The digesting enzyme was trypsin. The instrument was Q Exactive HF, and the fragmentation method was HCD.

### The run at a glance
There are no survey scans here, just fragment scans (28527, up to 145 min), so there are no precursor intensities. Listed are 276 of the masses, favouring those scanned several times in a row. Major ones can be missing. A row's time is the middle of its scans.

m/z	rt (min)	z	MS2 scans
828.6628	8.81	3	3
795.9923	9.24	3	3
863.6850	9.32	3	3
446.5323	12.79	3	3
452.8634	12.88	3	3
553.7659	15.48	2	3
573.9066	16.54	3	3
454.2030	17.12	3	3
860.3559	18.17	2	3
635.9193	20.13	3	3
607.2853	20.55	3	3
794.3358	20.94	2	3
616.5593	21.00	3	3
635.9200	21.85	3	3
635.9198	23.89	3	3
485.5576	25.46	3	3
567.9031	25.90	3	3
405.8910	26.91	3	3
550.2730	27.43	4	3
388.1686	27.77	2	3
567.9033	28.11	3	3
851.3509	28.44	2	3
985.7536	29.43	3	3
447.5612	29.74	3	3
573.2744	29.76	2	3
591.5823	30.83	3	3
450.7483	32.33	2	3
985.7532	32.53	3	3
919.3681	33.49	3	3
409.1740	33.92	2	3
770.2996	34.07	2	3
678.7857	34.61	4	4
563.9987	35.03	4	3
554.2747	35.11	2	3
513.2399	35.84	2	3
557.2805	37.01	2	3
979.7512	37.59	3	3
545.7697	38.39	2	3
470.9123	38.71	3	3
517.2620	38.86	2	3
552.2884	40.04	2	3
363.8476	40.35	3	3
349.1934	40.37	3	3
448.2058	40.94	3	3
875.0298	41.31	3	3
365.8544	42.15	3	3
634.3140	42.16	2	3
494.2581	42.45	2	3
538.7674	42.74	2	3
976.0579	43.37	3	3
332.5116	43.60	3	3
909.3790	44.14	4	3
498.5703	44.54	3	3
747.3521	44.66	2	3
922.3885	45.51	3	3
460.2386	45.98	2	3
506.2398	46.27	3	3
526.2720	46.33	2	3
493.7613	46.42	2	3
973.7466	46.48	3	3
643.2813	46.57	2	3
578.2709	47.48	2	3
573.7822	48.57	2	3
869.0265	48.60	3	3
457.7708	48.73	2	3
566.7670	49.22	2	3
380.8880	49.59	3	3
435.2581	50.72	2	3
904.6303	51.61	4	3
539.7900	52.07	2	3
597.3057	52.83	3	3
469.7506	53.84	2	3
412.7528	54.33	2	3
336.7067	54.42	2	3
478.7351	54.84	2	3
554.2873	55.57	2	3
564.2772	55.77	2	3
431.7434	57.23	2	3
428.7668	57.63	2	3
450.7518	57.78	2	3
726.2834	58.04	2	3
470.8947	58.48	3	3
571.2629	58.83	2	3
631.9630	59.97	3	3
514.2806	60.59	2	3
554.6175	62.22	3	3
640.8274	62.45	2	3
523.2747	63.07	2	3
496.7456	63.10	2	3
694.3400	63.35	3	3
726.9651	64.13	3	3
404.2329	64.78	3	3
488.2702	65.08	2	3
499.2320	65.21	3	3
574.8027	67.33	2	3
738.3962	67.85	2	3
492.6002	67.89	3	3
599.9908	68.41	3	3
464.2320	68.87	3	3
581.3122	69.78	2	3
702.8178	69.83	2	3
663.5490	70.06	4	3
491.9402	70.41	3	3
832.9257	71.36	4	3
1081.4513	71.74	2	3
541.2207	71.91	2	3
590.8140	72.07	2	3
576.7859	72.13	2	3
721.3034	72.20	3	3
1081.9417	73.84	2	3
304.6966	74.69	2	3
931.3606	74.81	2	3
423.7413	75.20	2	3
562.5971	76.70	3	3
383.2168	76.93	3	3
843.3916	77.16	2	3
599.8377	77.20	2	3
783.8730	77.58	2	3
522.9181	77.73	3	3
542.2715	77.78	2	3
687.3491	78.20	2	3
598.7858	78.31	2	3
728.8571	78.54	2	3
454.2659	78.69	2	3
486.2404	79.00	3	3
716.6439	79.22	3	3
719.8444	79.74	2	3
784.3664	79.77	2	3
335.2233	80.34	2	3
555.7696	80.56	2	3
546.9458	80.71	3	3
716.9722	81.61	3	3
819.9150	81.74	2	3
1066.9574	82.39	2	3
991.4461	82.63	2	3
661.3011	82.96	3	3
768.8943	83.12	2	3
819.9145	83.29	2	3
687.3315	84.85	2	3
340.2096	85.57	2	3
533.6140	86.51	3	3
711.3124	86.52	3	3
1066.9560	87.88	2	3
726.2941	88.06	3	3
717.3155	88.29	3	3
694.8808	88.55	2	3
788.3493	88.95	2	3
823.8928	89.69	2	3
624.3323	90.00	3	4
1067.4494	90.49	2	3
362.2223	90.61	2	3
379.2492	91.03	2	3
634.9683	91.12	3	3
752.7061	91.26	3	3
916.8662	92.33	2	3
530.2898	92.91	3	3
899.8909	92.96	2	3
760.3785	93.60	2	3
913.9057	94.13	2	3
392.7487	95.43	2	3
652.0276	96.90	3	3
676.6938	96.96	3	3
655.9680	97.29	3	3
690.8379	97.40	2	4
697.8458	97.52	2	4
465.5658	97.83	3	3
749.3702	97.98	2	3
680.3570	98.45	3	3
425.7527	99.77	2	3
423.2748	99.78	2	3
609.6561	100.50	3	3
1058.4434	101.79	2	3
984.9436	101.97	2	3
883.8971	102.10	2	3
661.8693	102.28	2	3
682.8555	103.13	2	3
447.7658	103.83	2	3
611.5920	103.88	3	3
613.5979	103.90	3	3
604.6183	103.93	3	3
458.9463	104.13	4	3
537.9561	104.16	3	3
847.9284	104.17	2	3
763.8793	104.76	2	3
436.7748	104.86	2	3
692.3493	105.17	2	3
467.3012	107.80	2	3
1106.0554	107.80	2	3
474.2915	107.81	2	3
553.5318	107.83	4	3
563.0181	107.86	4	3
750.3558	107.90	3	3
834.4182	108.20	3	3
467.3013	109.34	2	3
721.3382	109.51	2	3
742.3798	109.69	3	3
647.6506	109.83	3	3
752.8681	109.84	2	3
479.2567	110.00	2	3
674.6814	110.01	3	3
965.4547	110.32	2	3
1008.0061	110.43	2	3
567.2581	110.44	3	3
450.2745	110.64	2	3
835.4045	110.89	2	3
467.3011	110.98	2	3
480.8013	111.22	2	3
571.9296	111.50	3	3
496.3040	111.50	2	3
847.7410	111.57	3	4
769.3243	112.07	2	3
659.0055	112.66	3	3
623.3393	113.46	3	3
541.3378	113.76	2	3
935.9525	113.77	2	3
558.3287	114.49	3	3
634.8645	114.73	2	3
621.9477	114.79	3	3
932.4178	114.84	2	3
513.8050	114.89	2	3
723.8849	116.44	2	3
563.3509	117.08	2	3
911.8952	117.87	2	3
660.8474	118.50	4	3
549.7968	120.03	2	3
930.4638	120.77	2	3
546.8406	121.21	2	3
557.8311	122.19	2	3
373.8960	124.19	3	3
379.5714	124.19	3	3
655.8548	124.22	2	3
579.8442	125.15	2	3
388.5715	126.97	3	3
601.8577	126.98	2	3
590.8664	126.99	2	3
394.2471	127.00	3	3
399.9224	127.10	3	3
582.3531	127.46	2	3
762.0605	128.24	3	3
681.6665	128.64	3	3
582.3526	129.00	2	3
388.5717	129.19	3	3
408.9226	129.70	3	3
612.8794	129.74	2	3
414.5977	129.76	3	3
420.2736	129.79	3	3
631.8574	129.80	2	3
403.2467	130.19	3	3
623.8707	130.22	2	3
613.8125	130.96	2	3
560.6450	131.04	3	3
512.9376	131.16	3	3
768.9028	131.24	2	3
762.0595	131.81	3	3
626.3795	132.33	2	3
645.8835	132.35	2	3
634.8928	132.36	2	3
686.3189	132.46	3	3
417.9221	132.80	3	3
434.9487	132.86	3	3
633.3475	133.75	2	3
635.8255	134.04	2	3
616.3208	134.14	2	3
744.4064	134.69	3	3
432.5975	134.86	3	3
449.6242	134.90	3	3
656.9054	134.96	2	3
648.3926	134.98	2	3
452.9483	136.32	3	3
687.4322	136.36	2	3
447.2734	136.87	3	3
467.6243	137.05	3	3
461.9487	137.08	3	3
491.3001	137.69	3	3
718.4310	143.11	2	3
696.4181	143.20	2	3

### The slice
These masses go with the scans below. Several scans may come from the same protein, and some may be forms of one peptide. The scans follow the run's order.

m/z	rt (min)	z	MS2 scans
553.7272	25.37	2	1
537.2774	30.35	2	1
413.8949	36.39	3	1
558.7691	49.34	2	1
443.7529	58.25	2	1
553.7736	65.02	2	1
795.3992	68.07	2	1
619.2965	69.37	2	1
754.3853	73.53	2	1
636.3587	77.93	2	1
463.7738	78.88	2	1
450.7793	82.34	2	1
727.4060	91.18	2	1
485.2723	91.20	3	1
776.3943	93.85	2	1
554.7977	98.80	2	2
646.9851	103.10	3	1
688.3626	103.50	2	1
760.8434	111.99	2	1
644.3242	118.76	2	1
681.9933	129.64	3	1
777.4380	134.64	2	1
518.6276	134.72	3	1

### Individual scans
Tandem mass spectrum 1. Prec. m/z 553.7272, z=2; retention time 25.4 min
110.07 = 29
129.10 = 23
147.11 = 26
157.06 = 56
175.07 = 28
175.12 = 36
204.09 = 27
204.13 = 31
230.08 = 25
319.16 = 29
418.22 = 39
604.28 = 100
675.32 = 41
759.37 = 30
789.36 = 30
Leading candidate: SDDNAGEWGR 99%
Annotation:
| m/z | ion |
|---|---|
| 175.12 | y1 |
| 418.22 | y3 |
| 604.28 | y5 |
| 675.32 | y6 |
| 789.36 | y7 |
| 175.07 | a2 |
| 230.08 | internal DN |

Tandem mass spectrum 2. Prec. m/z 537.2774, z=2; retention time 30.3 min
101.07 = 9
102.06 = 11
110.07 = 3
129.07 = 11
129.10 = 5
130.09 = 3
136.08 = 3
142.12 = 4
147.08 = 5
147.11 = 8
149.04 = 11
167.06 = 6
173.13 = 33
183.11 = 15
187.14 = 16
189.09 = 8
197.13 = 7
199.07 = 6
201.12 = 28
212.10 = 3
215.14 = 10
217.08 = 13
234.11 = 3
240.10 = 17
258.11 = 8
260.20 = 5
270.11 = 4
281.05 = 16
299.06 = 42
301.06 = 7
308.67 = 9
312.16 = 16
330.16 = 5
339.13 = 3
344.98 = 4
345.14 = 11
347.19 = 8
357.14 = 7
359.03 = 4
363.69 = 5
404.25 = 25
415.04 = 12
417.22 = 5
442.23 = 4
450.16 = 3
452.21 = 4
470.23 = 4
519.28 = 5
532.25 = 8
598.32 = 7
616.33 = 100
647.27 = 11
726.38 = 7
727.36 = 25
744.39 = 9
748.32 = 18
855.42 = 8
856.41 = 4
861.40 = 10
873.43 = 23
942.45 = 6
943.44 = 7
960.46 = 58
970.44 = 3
Leading candidate: ISEQPDGSLK 99%
Annotation:
| m/z | ion |
|---|---|
| 147.11 | y1 |
| 260.20 | y2 |
| 404.25 | y4 |
| 519.28 | y5 |
| 616.33 | y6 |
| 308.67 | y6 2+ |
| 744.39 | y7 |
| 873.43 | y8 |
| 960.46 | y9 |
| 201.12 | b2 |
| 330.16 | b3 |
| 129.10 | y1-H2O |
| 130.09 | y1-NH3 |
| 598.32 | y6-H2O |
| 726.38 | y7-H2O |
| 727.36 | y7-NH3 |
| 363.69 | y7-H2O 2+ |
| 855.42 | y8-H2O |
| 942.45 | y9-H2O |
| 943.44 | y9-NH3 |
| 183.11 | b2-H2O |
| 312.16 | b3-H2O |
| 173.13 | a2 |
| 189.09 | internal SE-CO |
| 199.07 | internal SE-H2O |
| 217.08 | internal SE |
| 240.10 | internal EQ-H2O |
| 258.11 | internal EQ |
| 270.11 | internal PDG |
| 345.14 | internal SEQ |
| 357.14 | internal PDGS |
| 470.23 | internal PDGSL |
| 101.07 | imm(Q) |
| 102.06 | imm(E) |

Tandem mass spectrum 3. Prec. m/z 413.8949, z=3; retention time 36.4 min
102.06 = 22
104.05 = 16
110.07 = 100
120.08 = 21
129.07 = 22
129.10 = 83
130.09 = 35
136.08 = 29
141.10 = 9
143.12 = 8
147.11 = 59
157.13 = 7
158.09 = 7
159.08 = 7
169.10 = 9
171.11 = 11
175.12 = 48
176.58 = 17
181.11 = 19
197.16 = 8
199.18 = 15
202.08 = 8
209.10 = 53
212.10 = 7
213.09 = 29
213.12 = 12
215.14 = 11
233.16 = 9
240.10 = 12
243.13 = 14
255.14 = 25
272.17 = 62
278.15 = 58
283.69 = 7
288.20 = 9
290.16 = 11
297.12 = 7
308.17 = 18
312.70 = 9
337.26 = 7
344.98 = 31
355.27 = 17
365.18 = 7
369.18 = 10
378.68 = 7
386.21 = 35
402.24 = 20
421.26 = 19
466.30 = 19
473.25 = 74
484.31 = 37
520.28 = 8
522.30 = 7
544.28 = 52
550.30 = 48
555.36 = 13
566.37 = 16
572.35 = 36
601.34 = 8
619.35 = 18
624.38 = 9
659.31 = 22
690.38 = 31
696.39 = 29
Leading candidate: KLIEPDASNPR 99%
Annotation:
| m/z | ion |
|---|---|
| 175.12 | y1 |
| 272.17 | y2 |
| 386.21 | y3 |
| 473.25 | y4 |
| 544.28 | y5 |
| 659.31 | y6 |
| 378.68 | y7 2+ |
| 355.27 | b3 |
| 484.31 | b4 |
| 696.39 | b6 |
| 158.09 | y1-NH3 |
| 255.14 | y2-NH3 |
| 369.18 | y3-NH3 |
| 337.26 | b3-H2O |
| 466.30 | b4-H2O |
| 102.06 | imm(E) |

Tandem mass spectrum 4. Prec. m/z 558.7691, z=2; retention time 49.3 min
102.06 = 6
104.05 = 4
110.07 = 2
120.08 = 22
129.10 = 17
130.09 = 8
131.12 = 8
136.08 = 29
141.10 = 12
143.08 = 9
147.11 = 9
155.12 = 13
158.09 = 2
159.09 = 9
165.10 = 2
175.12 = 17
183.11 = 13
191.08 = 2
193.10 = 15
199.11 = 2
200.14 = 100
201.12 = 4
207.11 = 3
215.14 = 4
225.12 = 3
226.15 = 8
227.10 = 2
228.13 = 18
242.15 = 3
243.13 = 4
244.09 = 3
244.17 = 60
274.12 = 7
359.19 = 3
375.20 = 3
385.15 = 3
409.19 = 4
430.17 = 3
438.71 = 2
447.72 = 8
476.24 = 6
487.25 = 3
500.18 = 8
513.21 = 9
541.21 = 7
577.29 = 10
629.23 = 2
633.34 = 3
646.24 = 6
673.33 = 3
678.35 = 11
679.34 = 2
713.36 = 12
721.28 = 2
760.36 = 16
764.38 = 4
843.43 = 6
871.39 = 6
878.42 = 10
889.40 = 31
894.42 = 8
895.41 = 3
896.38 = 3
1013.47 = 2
Leading candidate: NIESWQDPK 99%
Annotation:
| m/z | ion |
|---|---|
| 147.11 | y1 |
| 244.17 | y2 |
| 359.19 | y3 |
| 487.25 | y4 |
| 673.33 | y5 |
| 760.36 | y6 |
| 889.40 | y7 |
| 228.13 | b2 |
| 129.10 | y1-H2O |
| 130.09 | y1-NH3 |
| 226.15 | y2-H2O |
| 871.39 | y7-H2O |
| 200.14 | a2 |
| 215.14 | internal IE-CO |
| 225.12 | internal IE-H2O |
| 243.13 | internal IE |
| 244.09 | internal QD |
| 274.12 | internal SW |
| 430.17 | internal WQD |
| 102.06 | imm(E) |
| 159.09 | imm(W) |

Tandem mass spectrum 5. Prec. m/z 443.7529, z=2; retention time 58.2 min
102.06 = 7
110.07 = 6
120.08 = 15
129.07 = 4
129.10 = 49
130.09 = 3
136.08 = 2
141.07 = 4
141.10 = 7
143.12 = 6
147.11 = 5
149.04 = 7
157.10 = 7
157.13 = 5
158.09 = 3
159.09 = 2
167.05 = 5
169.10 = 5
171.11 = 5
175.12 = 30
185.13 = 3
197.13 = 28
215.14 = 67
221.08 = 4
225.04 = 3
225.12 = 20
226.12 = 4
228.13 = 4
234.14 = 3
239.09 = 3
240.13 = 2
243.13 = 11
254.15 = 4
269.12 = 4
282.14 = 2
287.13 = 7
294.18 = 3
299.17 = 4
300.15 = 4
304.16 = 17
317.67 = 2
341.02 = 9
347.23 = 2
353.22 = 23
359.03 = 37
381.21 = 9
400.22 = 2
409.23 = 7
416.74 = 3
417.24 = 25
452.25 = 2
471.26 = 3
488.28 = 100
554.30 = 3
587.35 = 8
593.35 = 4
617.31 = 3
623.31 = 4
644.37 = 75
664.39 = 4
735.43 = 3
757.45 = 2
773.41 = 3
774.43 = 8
Leading candidate: ELGVAIER 99%
Annotation:
| m/z | ion |
|---|---|
| 175.12 | y1 |
| 304.16 | y2 |
| 417.24 | y3 |
| 488.28 | y4 |
| 587.35 | y5 |
| 294.18 | y5 2+ |
| 644.37 | y6 |
| 757.45 | y7 |
| 243.13 | b2 |
| 300.15 | b3 |
| 158.09 | y1-NH3 |
| 287.13 | y2-NH3 |
| 400.22 | y3-NH3 |
| 471.26 | y4-NH3 |
| 225.12 | b2-H2O |
| 282.14 | b3-H2O |
| 381.21 | b4-H2O |
| 452.25 | b5-H2O |
| 102.06 | a1 |
| 215.14 | a2 |
| 129.10 | internal GV-CO |
| 143.12 | internal LG-CO |
| 157.10 | internal GV |
| 157.13 | internal AI-CO |
| 171.11 | internal LG |
| 185.13 | internal AI |
| 228.13 | internal GVA |

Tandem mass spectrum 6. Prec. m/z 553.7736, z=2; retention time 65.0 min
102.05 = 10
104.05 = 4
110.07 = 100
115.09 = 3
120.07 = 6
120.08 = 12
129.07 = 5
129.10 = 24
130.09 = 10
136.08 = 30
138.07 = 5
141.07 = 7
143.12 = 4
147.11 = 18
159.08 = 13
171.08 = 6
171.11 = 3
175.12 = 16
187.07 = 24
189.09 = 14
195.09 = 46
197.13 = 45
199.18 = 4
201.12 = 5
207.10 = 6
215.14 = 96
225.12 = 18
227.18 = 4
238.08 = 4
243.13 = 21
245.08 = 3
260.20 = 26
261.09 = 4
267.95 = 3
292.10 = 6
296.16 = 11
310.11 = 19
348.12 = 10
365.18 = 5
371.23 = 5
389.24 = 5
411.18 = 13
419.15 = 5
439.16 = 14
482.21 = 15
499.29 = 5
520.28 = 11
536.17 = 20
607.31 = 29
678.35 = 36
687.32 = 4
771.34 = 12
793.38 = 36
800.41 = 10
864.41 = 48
Leading candidate: ELADASMELK 99%
Annotation:
| m/z | ion |
|---|---|
| 147.11 | y1 |
| 260.20 | y2 |
| 389.24 | y3 |
| 520.28 | y4 |
| 607.31 | y5 |
| 678.35 | y6 |
| 793.38 | y7 |
| 864.41 | y8 |
| 243.13 | b2 |
| 129.10 | y1-H2O |
| 130.09 | y1-NH3 |
| 371.23 | y3-H2O |
| 225.12 | b2-H2O |
| 296.16 | b3-H2O |
| 411.18 | b4-H2O |
| 102.05 | a1 |
| 215.14 | a2 |
| 141.07 | internal AS-H2O |
| 159.08 | internal AS |
| 187.07 | internal AD |
| 261.09 | internal ME |
| 348.12 | internal SME |
| 104.05 | imm(M) |

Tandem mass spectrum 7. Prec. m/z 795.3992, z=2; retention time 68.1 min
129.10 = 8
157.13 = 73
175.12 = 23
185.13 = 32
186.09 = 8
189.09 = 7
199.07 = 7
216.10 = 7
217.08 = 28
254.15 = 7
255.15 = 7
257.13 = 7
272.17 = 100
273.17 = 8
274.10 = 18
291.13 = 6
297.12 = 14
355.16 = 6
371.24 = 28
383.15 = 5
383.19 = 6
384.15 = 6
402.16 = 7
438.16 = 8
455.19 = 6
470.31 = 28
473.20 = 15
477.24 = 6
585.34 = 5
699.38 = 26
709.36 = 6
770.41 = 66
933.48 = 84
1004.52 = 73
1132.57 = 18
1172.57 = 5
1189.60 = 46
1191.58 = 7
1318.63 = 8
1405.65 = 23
Leading candidate: AISEGQAYANDVVPR 99%
Annotation:
| m/z | ion |
|---|---|
| 175.12 | y1 |
| 272.17 | y2 |
| 371.24 | y3 |
| 470.31 | y4 |
| 585.34 | y5 |
| 699.38 | y6 |
| 770.41 | y7 |
| 933.48 | y8 |
| 1004.52 | y9 |
| 1132.57 | y10 |
| 1189.60 | y11 |
| 1405.65 | y13 |
| 185.13 | b2 |
| 1318.63 | b13 |
| 255.15 | y2-NH3 |
| 1172.57 | y11-NH3 |
| 254.15 | b3-H2O |
| 383.19 | b4-H2O |
| 157.13 | a2 |
| 186.09 | internal GQ |
| 189.09 | internal SE-CO |
| 199.07 | internal SE-H2O |
| 217.08 | internal SE |
| 257.13 | internal GQA |
| 274.10 | internal SEG |
| 402.16 | internal SEGQ |

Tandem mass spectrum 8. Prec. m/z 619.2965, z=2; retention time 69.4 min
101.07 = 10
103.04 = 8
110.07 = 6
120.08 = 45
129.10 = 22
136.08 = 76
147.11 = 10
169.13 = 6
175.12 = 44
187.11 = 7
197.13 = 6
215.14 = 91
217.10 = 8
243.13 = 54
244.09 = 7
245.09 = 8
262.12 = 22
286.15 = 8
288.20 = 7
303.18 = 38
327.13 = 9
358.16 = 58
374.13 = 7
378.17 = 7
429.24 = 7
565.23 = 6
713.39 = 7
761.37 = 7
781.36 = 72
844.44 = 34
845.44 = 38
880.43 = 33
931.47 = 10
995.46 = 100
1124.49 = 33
Leading candidate: IEDVYWEQR 99%
Annotation:
| m/z | ion |
|---|---|
| 175.12 | y1 |
| 303.18 | y2 |
| 781.36 | y5 |
| 880.43 | y6 |
| 995.46 | y7 |
| 1124.49 | y8 |
| 243.13 | b2 |
| 358.16 | b3 |
| 286.15 | y2-NH3 |
| 215.14 | a2 |
| 378.17 | internal DVY |
| 101.07 | imm(Q) |
| 136.08 | imm(Y) |

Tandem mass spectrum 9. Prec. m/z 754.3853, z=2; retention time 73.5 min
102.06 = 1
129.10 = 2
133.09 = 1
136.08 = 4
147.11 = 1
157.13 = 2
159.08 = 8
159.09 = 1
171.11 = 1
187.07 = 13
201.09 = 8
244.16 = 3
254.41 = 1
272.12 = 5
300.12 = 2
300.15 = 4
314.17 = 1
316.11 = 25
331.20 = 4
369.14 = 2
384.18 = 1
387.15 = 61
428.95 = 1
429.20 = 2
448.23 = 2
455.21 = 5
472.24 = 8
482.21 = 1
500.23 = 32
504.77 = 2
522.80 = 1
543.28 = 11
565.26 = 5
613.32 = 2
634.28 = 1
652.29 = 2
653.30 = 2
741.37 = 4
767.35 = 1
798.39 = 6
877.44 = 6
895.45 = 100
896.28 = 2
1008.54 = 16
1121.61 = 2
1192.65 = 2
Leading candidate: GDVDLLVRAMSM[+15.9949]GK 45%; else GDVDLLVRAM[+15.9949]SMGK 35%
Annotation for the first candidate:
| m/z | ion |
|---|---|
| 147.11 | y1 |
| 895.45 | y8 |
| 448.23 | y8 2+ |
| 1008.54 | y9 |
| 504.77 | y9 2+ |
| 1121.61 | y10 |
| 272.12 | b3 |
| 387.15 | b4 |
| 500.23 | b5 |
| 613.32 | b6 |
| 129.10 | y1-H2O |
| 877.44 | y8-H2O |
| 369.14 | b4-H2O |
| 472.24 | a5 |

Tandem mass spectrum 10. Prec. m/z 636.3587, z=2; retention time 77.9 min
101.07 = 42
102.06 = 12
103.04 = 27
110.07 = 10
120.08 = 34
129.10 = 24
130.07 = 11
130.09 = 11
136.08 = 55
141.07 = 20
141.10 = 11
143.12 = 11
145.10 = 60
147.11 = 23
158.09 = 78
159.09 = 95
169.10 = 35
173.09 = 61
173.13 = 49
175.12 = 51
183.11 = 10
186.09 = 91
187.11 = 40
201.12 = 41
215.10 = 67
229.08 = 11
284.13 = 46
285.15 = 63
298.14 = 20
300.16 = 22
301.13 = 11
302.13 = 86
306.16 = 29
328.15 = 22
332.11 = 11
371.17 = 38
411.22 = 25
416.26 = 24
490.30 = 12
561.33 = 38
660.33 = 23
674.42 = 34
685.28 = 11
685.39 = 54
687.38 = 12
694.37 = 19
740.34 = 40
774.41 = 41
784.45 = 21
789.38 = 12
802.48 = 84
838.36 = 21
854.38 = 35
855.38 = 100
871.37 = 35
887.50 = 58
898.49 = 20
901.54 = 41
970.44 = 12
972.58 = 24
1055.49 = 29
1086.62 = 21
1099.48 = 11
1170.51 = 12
Leading candidate: NANAVQLATTLR 99%
Annotation:
| m/z | ion |
|---|---|
| 175.12 | y1 |
| 490.30 | y4 |
| 561.33 | y5 |
| 674.42 | y6 |
| 802.48 | y7 |
| 901.54 | y8 |
| 972.58 | y9 |
| 1086.62 | y10 |
| 186.09 | b2 |
| 371.17 | b4 |
| 158.09 | a2 |
| 285.15 | internal NAV |
| 101.07 | imm(Q) |

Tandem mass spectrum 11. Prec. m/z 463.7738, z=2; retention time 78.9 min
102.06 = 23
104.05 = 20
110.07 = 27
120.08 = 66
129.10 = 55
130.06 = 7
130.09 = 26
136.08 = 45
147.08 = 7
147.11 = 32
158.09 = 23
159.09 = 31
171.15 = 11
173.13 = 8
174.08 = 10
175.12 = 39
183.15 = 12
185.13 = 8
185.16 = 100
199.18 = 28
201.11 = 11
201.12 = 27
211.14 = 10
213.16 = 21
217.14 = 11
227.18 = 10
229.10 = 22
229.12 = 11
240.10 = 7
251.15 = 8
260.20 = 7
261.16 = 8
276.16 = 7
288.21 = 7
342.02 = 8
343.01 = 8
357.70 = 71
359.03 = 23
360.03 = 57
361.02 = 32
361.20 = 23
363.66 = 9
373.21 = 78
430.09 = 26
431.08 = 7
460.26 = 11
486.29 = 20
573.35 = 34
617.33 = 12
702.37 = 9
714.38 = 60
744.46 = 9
Leading candidate: VIPMLPEK 99%
Annotation:
| m/z | ion |
|---|---|
| 147.11 | y1 |
| 276.16 | y2 |
| 373.21 | y3 |
| 486.29 | y4 |
| 617.33 | y5 |
| 714.38 | y6 |
| 357.70 | y6 2+ |
| 213.16 | b2 |
| 129.10 | y1-H2O |
| 130.09 | y1-NH3 |
| 185.16 | a2 |
| 102.06 | imm(E) |
| 104.05 | imm(M) |

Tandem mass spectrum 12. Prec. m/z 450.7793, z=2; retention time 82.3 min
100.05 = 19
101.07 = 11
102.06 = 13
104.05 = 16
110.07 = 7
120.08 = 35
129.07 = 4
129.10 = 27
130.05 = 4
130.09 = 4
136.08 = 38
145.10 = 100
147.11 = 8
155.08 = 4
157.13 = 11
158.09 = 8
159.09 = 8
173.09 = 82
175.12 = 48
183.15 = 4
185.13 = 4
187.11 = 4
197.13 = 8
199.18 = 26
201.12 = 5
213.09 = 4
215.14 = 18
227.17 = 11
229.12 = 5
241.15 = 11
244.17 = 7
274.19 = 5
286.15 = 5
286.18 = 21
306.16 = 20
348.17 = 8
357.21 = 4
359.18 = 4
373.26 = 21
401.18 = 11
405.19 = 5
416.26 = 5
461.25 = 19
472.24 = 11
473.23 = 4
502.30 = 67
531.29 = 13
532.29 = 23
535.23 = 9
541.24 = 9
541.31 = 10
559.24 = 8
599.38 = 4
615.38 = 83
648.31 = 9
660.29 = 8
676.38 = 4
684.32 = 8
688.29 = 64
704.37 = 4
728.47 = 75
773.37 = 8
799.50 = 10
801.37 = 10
Leading candidate: TALLEVVR 99%
Annotation:
| m/z | ion |
|---|---|
| 175.12 | y1 |
| 274.19 | y2 |
| 373.26 | y3 |
| 502.30 | y4 |
| 615.38 | y5 |
| 728.47 | y6 |
| 799.50 | y7 |
| 173.09 | b2 |
| 286.18 | b3 |
| 158.09 | y1-NH3 |
| 155.08 | b2-H2O |
| 145.10 | a2 |
| 157.13 | internal AL-CO |
| 185.13 | internal AL |
| 199.18 | internal LL-CO |
| 201.12 | internal EV-CO |
| 227.17 | internal LL |
| 229.12 | internal EV |
| 102.06 | imm(E) |

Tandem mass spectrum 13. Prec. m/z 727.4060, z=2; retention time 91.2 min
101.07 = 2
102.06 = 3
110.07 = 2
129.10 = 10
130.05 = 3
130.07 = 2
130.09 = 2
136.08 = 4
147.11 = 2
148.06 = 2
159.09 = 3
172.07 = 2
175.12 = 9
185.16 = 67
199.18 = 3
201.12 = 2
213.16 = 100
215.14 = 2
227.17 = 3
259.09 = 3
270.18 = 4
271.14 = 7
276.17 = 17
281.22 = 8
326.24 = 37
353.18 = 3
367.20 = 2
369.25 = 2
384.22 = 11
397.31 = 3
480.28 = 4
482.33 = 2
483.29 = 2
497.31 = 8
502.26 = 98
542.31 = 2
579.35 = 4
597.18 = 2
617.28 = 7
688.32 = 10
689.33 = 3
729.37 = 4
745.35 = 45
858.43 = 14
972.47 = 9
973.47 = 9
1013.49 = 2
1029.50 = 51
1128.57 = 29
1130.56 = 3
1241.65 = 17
Leading candidate: VIIVGNLGADPETR 99%
Annotation:
| m/z | ion |
|---|---|
| 175.12 | y1 |
| 276.17 | y2 |
| 502.26 | y4 |
| 617.28 | y5 |
| 688.32 | y6 |
| 745.35 | y7 |
| 858.43 | y8 |
| 972.47 | y9 |
| 1029.50 | y10 |
| 1128.57 | y11 |
| 1241.65 | y12 |
| 213.16 | b2 |
| 326.24 | b3 |
| 482.33 | b5 |
| 579.35 | b6-NH3 |
| 185.16 | a2 |
| 172.07 | internal GN |
| 199.18 | internal II-CO |
| 227.17 | internal II |
| 270.18 | internal IVG |
| 271.14 | internal VGN |
| 384.22 | internal IVGN |
| 102.06 | imm(E) |
| 973.47 | y9 M+1 |

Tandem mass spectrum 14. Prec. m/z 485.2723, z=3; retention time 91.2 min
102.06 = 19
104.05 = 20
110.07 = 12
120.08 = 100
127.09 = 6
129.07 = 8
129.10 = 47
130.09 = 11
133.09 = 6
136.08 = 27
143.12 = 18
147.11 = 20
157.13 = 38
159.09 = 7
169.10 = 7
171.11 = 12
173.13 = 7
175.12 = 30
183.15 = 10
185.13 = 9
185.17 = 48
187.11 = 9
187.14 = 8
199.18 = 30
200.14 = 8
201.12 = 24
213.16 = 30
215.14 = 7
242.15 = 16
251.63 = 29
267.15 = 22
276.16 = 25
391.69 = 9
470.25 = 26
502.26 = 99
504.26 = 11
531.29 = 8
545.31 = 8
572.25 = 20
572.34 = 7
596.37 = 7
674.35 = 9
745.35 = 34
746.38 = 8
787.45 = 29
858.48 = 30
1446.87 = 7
Same neutral mass as scan 13, in a different charge state and at about the same time. Recurring here: that scan's b2, y1, y2, y4 and y7.
Leading candidate: VIIVGNLGADPETR 90%
Annotation:
| m/z | ion |
|---|---|
| 175.12 | y1 |
| 276.16 | y2 |
| 502.26 | y4 |
| 251.63 | y4 2+ |
| 745.35 | y7 |
| 213.16 | b2 |
| 596.37 | b6 |
| 185.17 | a2 |
| 242.15 | internal LGA |
| 102.06 | imm(E) |

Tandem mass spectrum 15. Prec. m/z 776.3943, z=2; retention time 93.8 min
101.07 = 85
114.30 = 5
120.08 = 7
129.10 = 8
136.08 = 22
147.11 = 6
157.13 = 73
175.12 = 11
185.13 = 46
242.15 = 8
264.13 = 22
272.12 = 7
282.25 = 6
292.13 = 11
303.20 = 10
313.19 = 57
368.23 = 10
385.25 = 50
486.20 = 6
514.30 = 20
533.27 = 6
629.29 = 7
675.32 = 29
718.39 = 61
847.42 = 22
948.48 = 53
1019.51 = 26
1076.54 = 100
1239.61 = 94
Leading candidate: ALQYGATEGFEPLR 99%
Annotation:
| m/z | ion |
|---|---|
| 175.12 | y1 |
| 385.25 | y3 |
| 514.30 | y4 |
| 718.39 | y6 |
| 847.42 | y7 |
| 948.48 | y8 |
| 1019.51 | y9 |
| 1076.54 | y10 |
| 1239.61 | y11 |
| 185.13 | b2 |
| 313.19 | b3 |
| 533.27 | b5 |
| 368.23 | y3-NH3 |
| 675.32 | y12-H2O 2+ |
| 157.13 | a2 |
| 242.15 | internal LQ |
| 264.13 | internal QY-CO |
| 292.13 | internal QY |
| 101.07 | imm(Q) |
| 120.08 | imm(F) |
| 136.08 | imm(Y) |

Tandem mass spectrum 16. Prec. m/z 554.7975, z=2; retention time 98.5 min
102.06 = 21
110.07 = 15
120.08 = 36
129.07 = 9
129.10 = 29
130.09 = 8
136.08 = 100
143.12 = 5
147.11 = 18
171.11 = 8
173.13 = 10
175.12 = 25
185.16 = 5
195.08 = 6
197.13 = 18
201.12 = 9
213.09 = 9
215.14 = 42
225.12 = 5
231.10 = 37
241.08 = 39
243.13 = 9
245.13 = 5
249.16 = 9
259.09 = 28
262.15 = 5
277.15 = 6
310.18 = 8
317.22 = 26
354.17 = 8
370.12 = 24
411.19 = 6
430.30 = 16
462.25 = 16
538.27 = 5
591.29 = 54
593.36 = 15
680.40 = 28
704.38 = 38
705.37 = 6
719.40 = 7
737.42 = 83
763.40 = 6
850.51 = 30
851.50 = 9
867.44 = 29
Leading candidate: EELGSYLGLK 99%
Annotation:
| m/z | ion |
|---|---|
| 147.11 | y1 |
| 317.22 | y3 |
| 430.30 | y4 |
| 593.36 | y5 |
| 680.40 | y6 |
| 737.42 | y7 |
| 259.09 | b2 |
| 129.10 | y1-H2O |
| 130.09 | y1-NH3 |
| 241.08 | b2-H2O |
| 354.17 | b3-H2O |
| 411.19 | b4-H2O |
| 102.06 | a1 |
| 231.10 | a2 |
| 143.12 | internal LG-CO |
| 171.11 | internal LG |
| 215.14 | internal EL-CO |
| 225.12 | internal EL-H2O |
| 243.13 | internal EL |
| 249.16 | internal YL-CO |
| 277.15 | internal YL |
| 136.08 | imm(Y) |

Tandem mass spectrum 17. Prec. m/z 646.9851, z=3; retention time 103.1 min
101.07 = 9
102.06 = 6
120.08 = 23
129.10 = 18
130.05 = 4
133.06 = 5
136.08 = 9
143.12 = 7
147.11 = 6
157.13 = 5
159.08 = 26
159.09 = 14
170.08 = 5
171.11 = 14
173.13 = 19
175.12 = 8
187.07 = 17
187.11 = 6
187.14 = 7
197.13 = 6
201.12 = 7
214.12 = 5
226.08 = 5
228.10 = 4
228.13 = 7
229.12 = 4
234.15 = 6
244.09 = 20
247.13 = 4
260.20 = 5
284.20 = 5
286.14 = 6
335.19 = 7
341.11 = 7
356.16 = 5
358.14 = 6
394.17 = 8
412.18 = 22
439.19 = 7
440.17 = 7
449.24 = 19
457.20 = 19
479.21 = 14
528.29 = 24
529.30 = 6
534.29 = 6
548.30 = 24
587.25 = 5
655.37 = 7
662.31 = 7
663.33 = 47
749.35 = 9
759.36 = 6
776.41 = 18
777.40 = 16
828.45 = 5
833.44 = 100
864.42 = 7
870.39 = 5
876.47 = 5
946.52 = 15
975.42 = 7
Leading candidate: QDNVFGSGTSLGLDVNTSK 99%
Annotation:
| m/z | ion |
|---|---|
| 147.11 | y1 |
| 234.15 | y2 |
| 335.19 | y3 |
| 449.24 | y4 |
| 548.30 | y5 |
| 663.33 | y6 |
| 776.41 | y7 |
| 833.44 | y8 |
| 946.52 | y9 |
| 244.09 | b2 |
| 358.14 | b3 |
| 457.20 | b4 |
| 129.10 | y1-H2O |
| 226.08 | b2-H2O |
| 341.11 | b3-NH3 |
| 439.19 | b4-H2O |
| 440.17 | b4-NH3 |
| 587.25 | b5-NH3 |
| 975.42 | b10-H2O |
| 101.07 | a1 |
| 143.12 | internal LG-CO |
| 159.08 | internal GT |
| 171.11 | internal LG |
| 173.13 | internal SL-CO |
| 201.12 | internal SL |
| 214.12 | internal NV |
| 229.12 | internal LD |
| 286.14 | internal GLD |
| 120.08 | imm(F) |

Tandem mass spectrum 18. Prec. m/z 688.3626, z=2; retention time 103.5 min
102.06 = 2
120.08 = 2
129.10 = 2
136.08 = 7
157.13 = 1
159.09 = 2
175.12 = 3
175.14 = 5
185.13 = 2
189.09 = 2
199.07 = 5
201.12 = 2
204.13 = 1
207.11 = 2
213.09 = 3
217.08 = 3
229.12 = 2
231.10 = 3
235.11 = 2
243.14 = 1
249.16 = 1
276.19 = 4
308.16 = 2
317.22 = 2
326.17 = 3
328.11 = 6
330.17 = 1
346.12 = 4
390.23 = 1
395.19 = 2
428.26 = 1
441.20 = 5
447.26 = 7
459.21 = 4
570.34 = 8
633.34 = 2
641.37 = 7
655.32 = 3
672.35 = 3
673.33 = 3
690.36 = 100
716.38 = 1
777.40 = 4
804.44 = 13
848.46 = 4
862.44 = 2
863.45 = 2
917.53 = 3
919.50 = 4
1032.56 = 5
Leading candidate: ETLDIYAPLANR 99%
Annotation:
| m/z | ion |
|---|---|
| 175.12 | y1 |
| 570.34 | y5 |
| 641.37 | y6 |
| 804.44 | y7 |
| 917.53 | y8 |
| 1032.56 | y9 |
| 231.10 | b2 |
| 459.21 | b4 |
| 213.09 | b2-H2O |
| 326.17 | b3-H2O |
| 441.20 | b4-H2O |
| 102.06 | a1 |
| 330.17 | internal TLD |
| 136.08 | imm(Y) |

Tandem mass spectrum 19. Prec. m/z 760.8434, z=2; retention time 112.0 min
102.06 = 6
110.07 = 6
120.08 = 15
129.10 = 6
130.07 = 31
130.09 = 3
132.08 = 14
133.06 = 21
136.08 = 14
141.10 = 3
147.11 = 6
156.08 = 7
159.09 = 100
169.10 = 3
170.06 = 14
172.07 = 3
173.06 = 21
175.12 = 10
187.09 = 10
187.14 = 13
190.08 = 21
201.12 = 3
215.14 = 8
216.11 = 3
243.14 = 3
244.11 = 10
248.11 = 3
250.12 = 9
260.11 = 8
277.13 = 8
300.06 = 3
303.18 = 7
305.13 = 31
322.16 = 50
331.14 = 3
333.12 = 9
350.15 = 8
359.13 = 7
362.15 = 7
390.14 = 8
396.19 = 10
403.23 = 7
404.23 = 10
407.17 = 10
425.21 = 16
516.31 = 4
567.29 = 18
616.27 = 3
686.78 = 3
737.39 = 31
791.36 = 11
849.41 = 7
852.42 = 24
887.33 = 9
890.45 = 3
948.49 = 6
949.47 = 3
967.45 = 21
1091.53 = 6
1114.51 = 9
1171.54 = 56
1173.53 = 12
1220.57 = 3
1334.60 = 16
Leading candidate: WYGFDDGLYTGAR 99%
Annotation:
| m/z | ion |
|---|---|
| 175.12 | y1 |
| 303.18 | y3 |
| 404.23 | y4 |
| 567.29 | y5 |
| 737.39 | y7 |
| 852.42 | y8 |
| 967.45 | y9 |
| 1114.51 | y10 |
| 1171.54 | y11 |
| 1334.60 | y12 |
| 350.15 | b2 |
| 407.17 | b3 |
| 322.16 | a2 |
| 173.06 | internal DG |
| 120.08 | imm(F) |
| 136.08 | imm(Y) |
| 159.09 | imm(W) |

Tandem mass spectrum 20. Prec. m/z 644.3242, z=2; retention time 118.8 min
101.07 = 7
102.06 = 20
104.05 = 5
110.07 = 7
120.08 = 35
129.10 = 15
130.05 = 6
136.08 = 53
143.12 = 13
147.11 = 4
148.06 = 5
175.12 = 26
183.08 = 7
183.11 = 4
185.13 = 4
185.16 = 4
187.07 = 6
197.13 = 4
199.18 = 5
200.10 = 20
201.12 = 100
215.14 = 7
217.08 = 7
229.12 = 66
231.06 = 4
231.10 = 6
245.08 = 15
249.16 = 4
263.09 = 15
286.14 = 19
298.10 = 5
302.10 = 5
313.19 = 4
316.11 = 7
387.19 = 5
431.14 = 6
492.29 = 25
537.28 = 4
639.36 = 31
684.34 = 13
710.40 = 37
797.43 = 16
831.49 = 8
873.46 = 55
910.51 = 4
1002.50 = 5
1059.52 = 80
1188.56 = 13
Leading candidate: VEGEYAFGFLR 99%
Annotation:
| m/z | ion |
|---|---|
| 175.12 | y1 |
| 492.29 | y4 |
| 639.36 | y5 |
| 710.40 | y6 |
| 873.46 | y7 |
| 1002.50 | y8 |
| 1059.52 | y9 |
| 1188.56 | y10 |
| 229.12 | b2 |
| 286.14 | b3 |
| 201.12 | a2 |
| 187.07 | internal EG |
| 298.10 | internal EGE-H2O |
| 316.11 | internal EGE |
| 102.06 | imm(E) |
| 120.08 | imm(F) |
| 136.08 | imm(Y) |

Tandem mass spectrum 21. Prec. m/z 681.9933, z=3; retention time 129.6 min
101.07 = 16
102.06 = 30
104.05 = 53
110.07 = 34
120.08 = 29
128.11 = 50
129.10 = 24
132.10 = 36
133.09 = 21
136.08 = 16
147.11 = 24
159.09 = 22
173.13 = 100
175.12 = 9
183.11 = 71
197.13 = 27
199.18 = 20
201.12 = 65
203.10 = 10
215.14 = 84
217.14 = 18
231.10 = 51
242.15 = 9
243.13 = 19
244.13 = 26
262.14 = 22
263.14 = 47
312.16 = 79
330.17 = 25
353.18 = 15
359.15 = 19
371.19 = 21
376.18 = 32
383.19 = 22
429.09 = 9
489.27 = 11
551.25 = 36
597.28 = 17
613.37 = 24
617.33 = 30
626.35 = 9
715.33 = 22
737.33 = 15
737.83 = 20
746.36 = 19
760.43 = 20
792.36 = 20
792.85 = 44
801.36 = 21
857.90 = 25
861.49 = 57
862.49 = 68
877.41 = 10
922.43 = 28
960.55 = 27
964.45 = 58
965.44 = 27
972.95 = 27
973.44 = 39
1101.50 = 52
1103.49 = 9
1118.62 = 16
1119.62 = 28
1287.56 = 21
Leading candidate: VTEIQWWHSMEGALNDK 99%
Annotation:
| m/z | ion |
|---|---|
| 147.11 | y1 |
| 262.14 | y2 |
| 376.18 | y3 |
| 489.27 | y4 |
| 617.33 | y6 |
| 746.36 | y7 |
| 877.41 | y8 |
| 964.45 | y9 |
| 1101.50 | y10 |
| 551.25 | y10 2+ |
| 737.33 | y12 2+ |
| 801.36 | y13 2+ |
| 857.90 | y14 2+ |
| 922.43 | y15 2+ |
| 972.95 | y16 2+ |
| 201.12 | b2 |
| 330.17 | b3 |
| 129.10 | y1-H2O |
| 244.13 | y2-H2O |
| 359.15 | y3-NH3 |
| 792.36 | y13-H2O 2+ |
| 792.85 | y13-NH3 2+ |
| 183.11 | b2-H2O |
| 312.16 | b3-H2O |
| 173.13 | a2 |
| 203.10 | internal TE-CO |
| 215.14 | internal EI-CO |
| 231.10 | internal TE |
| 242.15 | internal IQ |
| 243.13 | internal EI |
| 371.19 | internal EIQ |
| 101.07 | imm(Q) |
| 102.06 | imm(E) |
| 104.05 | imm(M) |
| 110.07 | imm(H) |
| 159.09 | imm(W) |
| 737.83 | y12 2+ M+1 |
| 973.44 | y16 2+ M+1 |

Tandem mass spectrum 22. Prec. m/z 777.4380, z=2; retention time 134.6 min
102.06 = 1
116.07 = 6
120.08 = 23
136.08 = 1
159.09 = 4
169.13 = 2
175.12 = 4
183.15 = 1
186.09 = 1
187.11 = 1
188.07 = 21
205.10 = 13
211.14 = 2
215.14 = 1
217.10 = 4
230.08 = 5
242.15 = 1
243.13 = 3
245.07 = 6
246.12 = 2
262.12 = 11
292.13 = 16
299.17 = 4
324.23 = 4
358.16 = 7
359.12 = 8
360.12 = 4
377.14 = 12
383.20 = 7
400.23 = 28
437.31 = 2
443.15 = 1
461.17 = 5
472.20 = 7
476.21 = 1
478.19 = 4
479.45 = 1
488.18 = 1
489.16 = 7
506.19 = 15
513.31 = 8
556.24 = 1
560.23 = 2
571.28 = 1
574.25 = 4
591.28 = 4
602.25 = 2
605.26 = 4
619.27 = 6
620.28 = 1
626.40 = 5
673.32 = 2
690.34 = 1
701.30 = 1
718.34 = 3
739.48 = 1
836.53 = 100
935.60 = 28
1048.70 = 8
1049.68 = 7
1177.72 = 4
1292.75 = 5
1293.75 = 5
Leading candidate: FNDEIVPILIPQR 99%
Annotation:
| m/z | ion |
|---|---|
| 175.12 | y1 |
| 400.23 | y3 |
| 513.31 | y4 |
| 626.40 | y5 |
| 739.48 | y6 |
| 836.53 | y7 |
| 935.60 | y8 |
| 1048.70 | y9 |
| 1177.72 | y10 |
| 1292.75 | y11 |
| 262.12 | b2 |
| 377.14 | b3 |
| 506.19 | b4 |
| 619.27 | b5 |
| 718.34 | b6 |
| 383.20 | y3-NH3 |
| 360.12 | b3-NH3 |
| 488.18 | b4-H2O |
| 489.16 | b4-NH3 |
| 602.25 | b5-NH3 |
| 701.30 | b6-NH3 |
| 478.19 | a4 |
| 591.28 | a5 |
| 690.34 | a6 |
| 183.15 | internal PI-CO |
| 211.14 | internal PI |
| 215.14 | internal EI-CO |
| 230.08 | internal ND |
| 243.13 | internal EI |
| 245.07 | internal DE |
| 324.23 | internal PIL |
| 358.16 | internal DEI |
| 359.12 | internal NDE |
| 437.31 | internal PILI |
| 472.20 | internal NDEI |
| 102.06 | imm(E) |
| 120.08 | imm(F) |
| 1293.75 | y11 M+1 |

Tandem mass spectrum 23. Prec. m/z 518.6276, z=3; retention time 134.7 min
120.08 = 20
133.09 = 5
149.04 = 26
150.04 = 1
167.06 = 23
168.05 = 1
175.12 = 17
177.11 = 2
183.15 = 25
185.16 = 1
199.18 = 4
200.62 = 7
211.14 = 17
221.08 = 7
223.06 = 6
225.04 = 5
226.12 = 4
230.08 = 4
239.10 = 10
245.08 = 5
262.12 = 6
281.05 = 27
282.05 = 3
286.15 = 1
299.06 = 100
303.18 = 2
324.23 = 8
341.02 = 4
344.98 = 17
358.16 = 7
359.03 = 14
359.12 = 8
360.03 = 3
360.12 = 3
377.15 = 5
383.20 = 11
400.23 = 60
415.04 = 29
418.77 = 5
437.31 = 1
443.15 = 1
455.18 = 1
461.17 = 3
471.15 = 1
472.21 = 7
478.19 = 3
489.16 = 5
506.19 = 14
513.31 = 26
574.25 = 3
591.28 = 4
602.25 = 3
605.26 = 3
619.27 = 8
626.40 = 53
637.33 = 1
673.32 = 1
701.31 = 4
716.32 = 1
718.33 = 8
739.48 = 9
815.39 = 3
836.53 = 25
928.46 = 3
Same neutral mass as scan 22, at another charge and at about the same time. The peaks in common include that scan's b5, b6, y1, y3, y4, y5, y6 and y7.
Leading candidate: FNDEIVPILIPQR 99%
Annotation:
| m/z | ion |
|---|---|
| 175.12 | y1 |
| 303.18 | y2 |
| 400.23 | y3 |
| 200.62 | y3 2+ |
| 513.31 | y4 |
| 626.40 | y5 |
| 739.48 | y6 |
| 836.53 | y7 |
| 418.77 | y7 2+ |
| 262.12 | b2 |
| 377.15 | b3 |
| 506.19 | b4 |
| 619.27 | b5 |
| 718.33 | b6 |
| 815.39 | b7 |
| 286.15 | y2-NH3 |
| 383.20 | y3-NH3 |
| 360.12 | b3-NH3 |
| 489.16 | b4-NH3 |
| 602.25 | b5-NH3 |
| 701.31 | b6-NH3 |
| 478.19 | a4 |
| 591.28 | a5 |
| 183.15 | internal PI-CO |
| 211.14 | internal PI |
| 226.12 | internal PQ |
| 230.08 | internal ND |
| 245.08 | internal DE |
| 324.23 | internal PIL |
| 358.16 | internal DEI |
| 359.12 | internal NDE |
| 437.31 | internal PILI |
| 472.21 | internal NDEI |
| 120.08 | imm(F) |

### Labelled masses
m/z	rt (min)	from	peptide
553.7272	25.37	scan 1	SDDNAGEWGR
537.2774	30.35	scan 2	ISEQPDGSLK
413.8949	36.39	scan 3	KLIEPDASNPR
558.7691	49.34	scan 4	NIESWQDPK
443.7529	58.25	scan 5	ELGVAIER
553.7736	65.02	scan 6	ELADASMELK
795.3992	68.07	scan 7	AISEGQAYANDVVPR
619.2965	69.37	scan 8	IEDVYWEQR
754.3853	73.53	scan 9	GDVDLLVRAMSM[+15.9949]GK (only a guess)
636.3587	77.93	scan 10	NANAVQLATTLR
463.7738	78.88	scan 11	VIPMLPEK
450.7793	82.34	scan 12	TALLEVVR
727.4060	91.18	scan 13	VIIVGNLGADPETR
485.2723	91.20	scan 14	VIIVGNLGADPETR
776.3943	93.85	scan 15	ALQYGATEGFEPLR
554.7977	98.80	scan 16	EELGSYLGLK
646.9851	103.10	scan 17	QDNVFGSGTSLGLDVNTSK
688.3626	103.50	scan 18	ETLDIYAPLANR
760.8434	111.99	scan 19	WYGFDDGLYTGAR
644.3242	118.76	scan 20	VEGEYAFGFLR
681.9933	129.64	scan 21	VTEIQWWHSMEGALNDK
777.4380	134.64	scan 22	FNDEIVPILIPQR
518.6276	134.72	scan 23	FNDEIVPILIPQR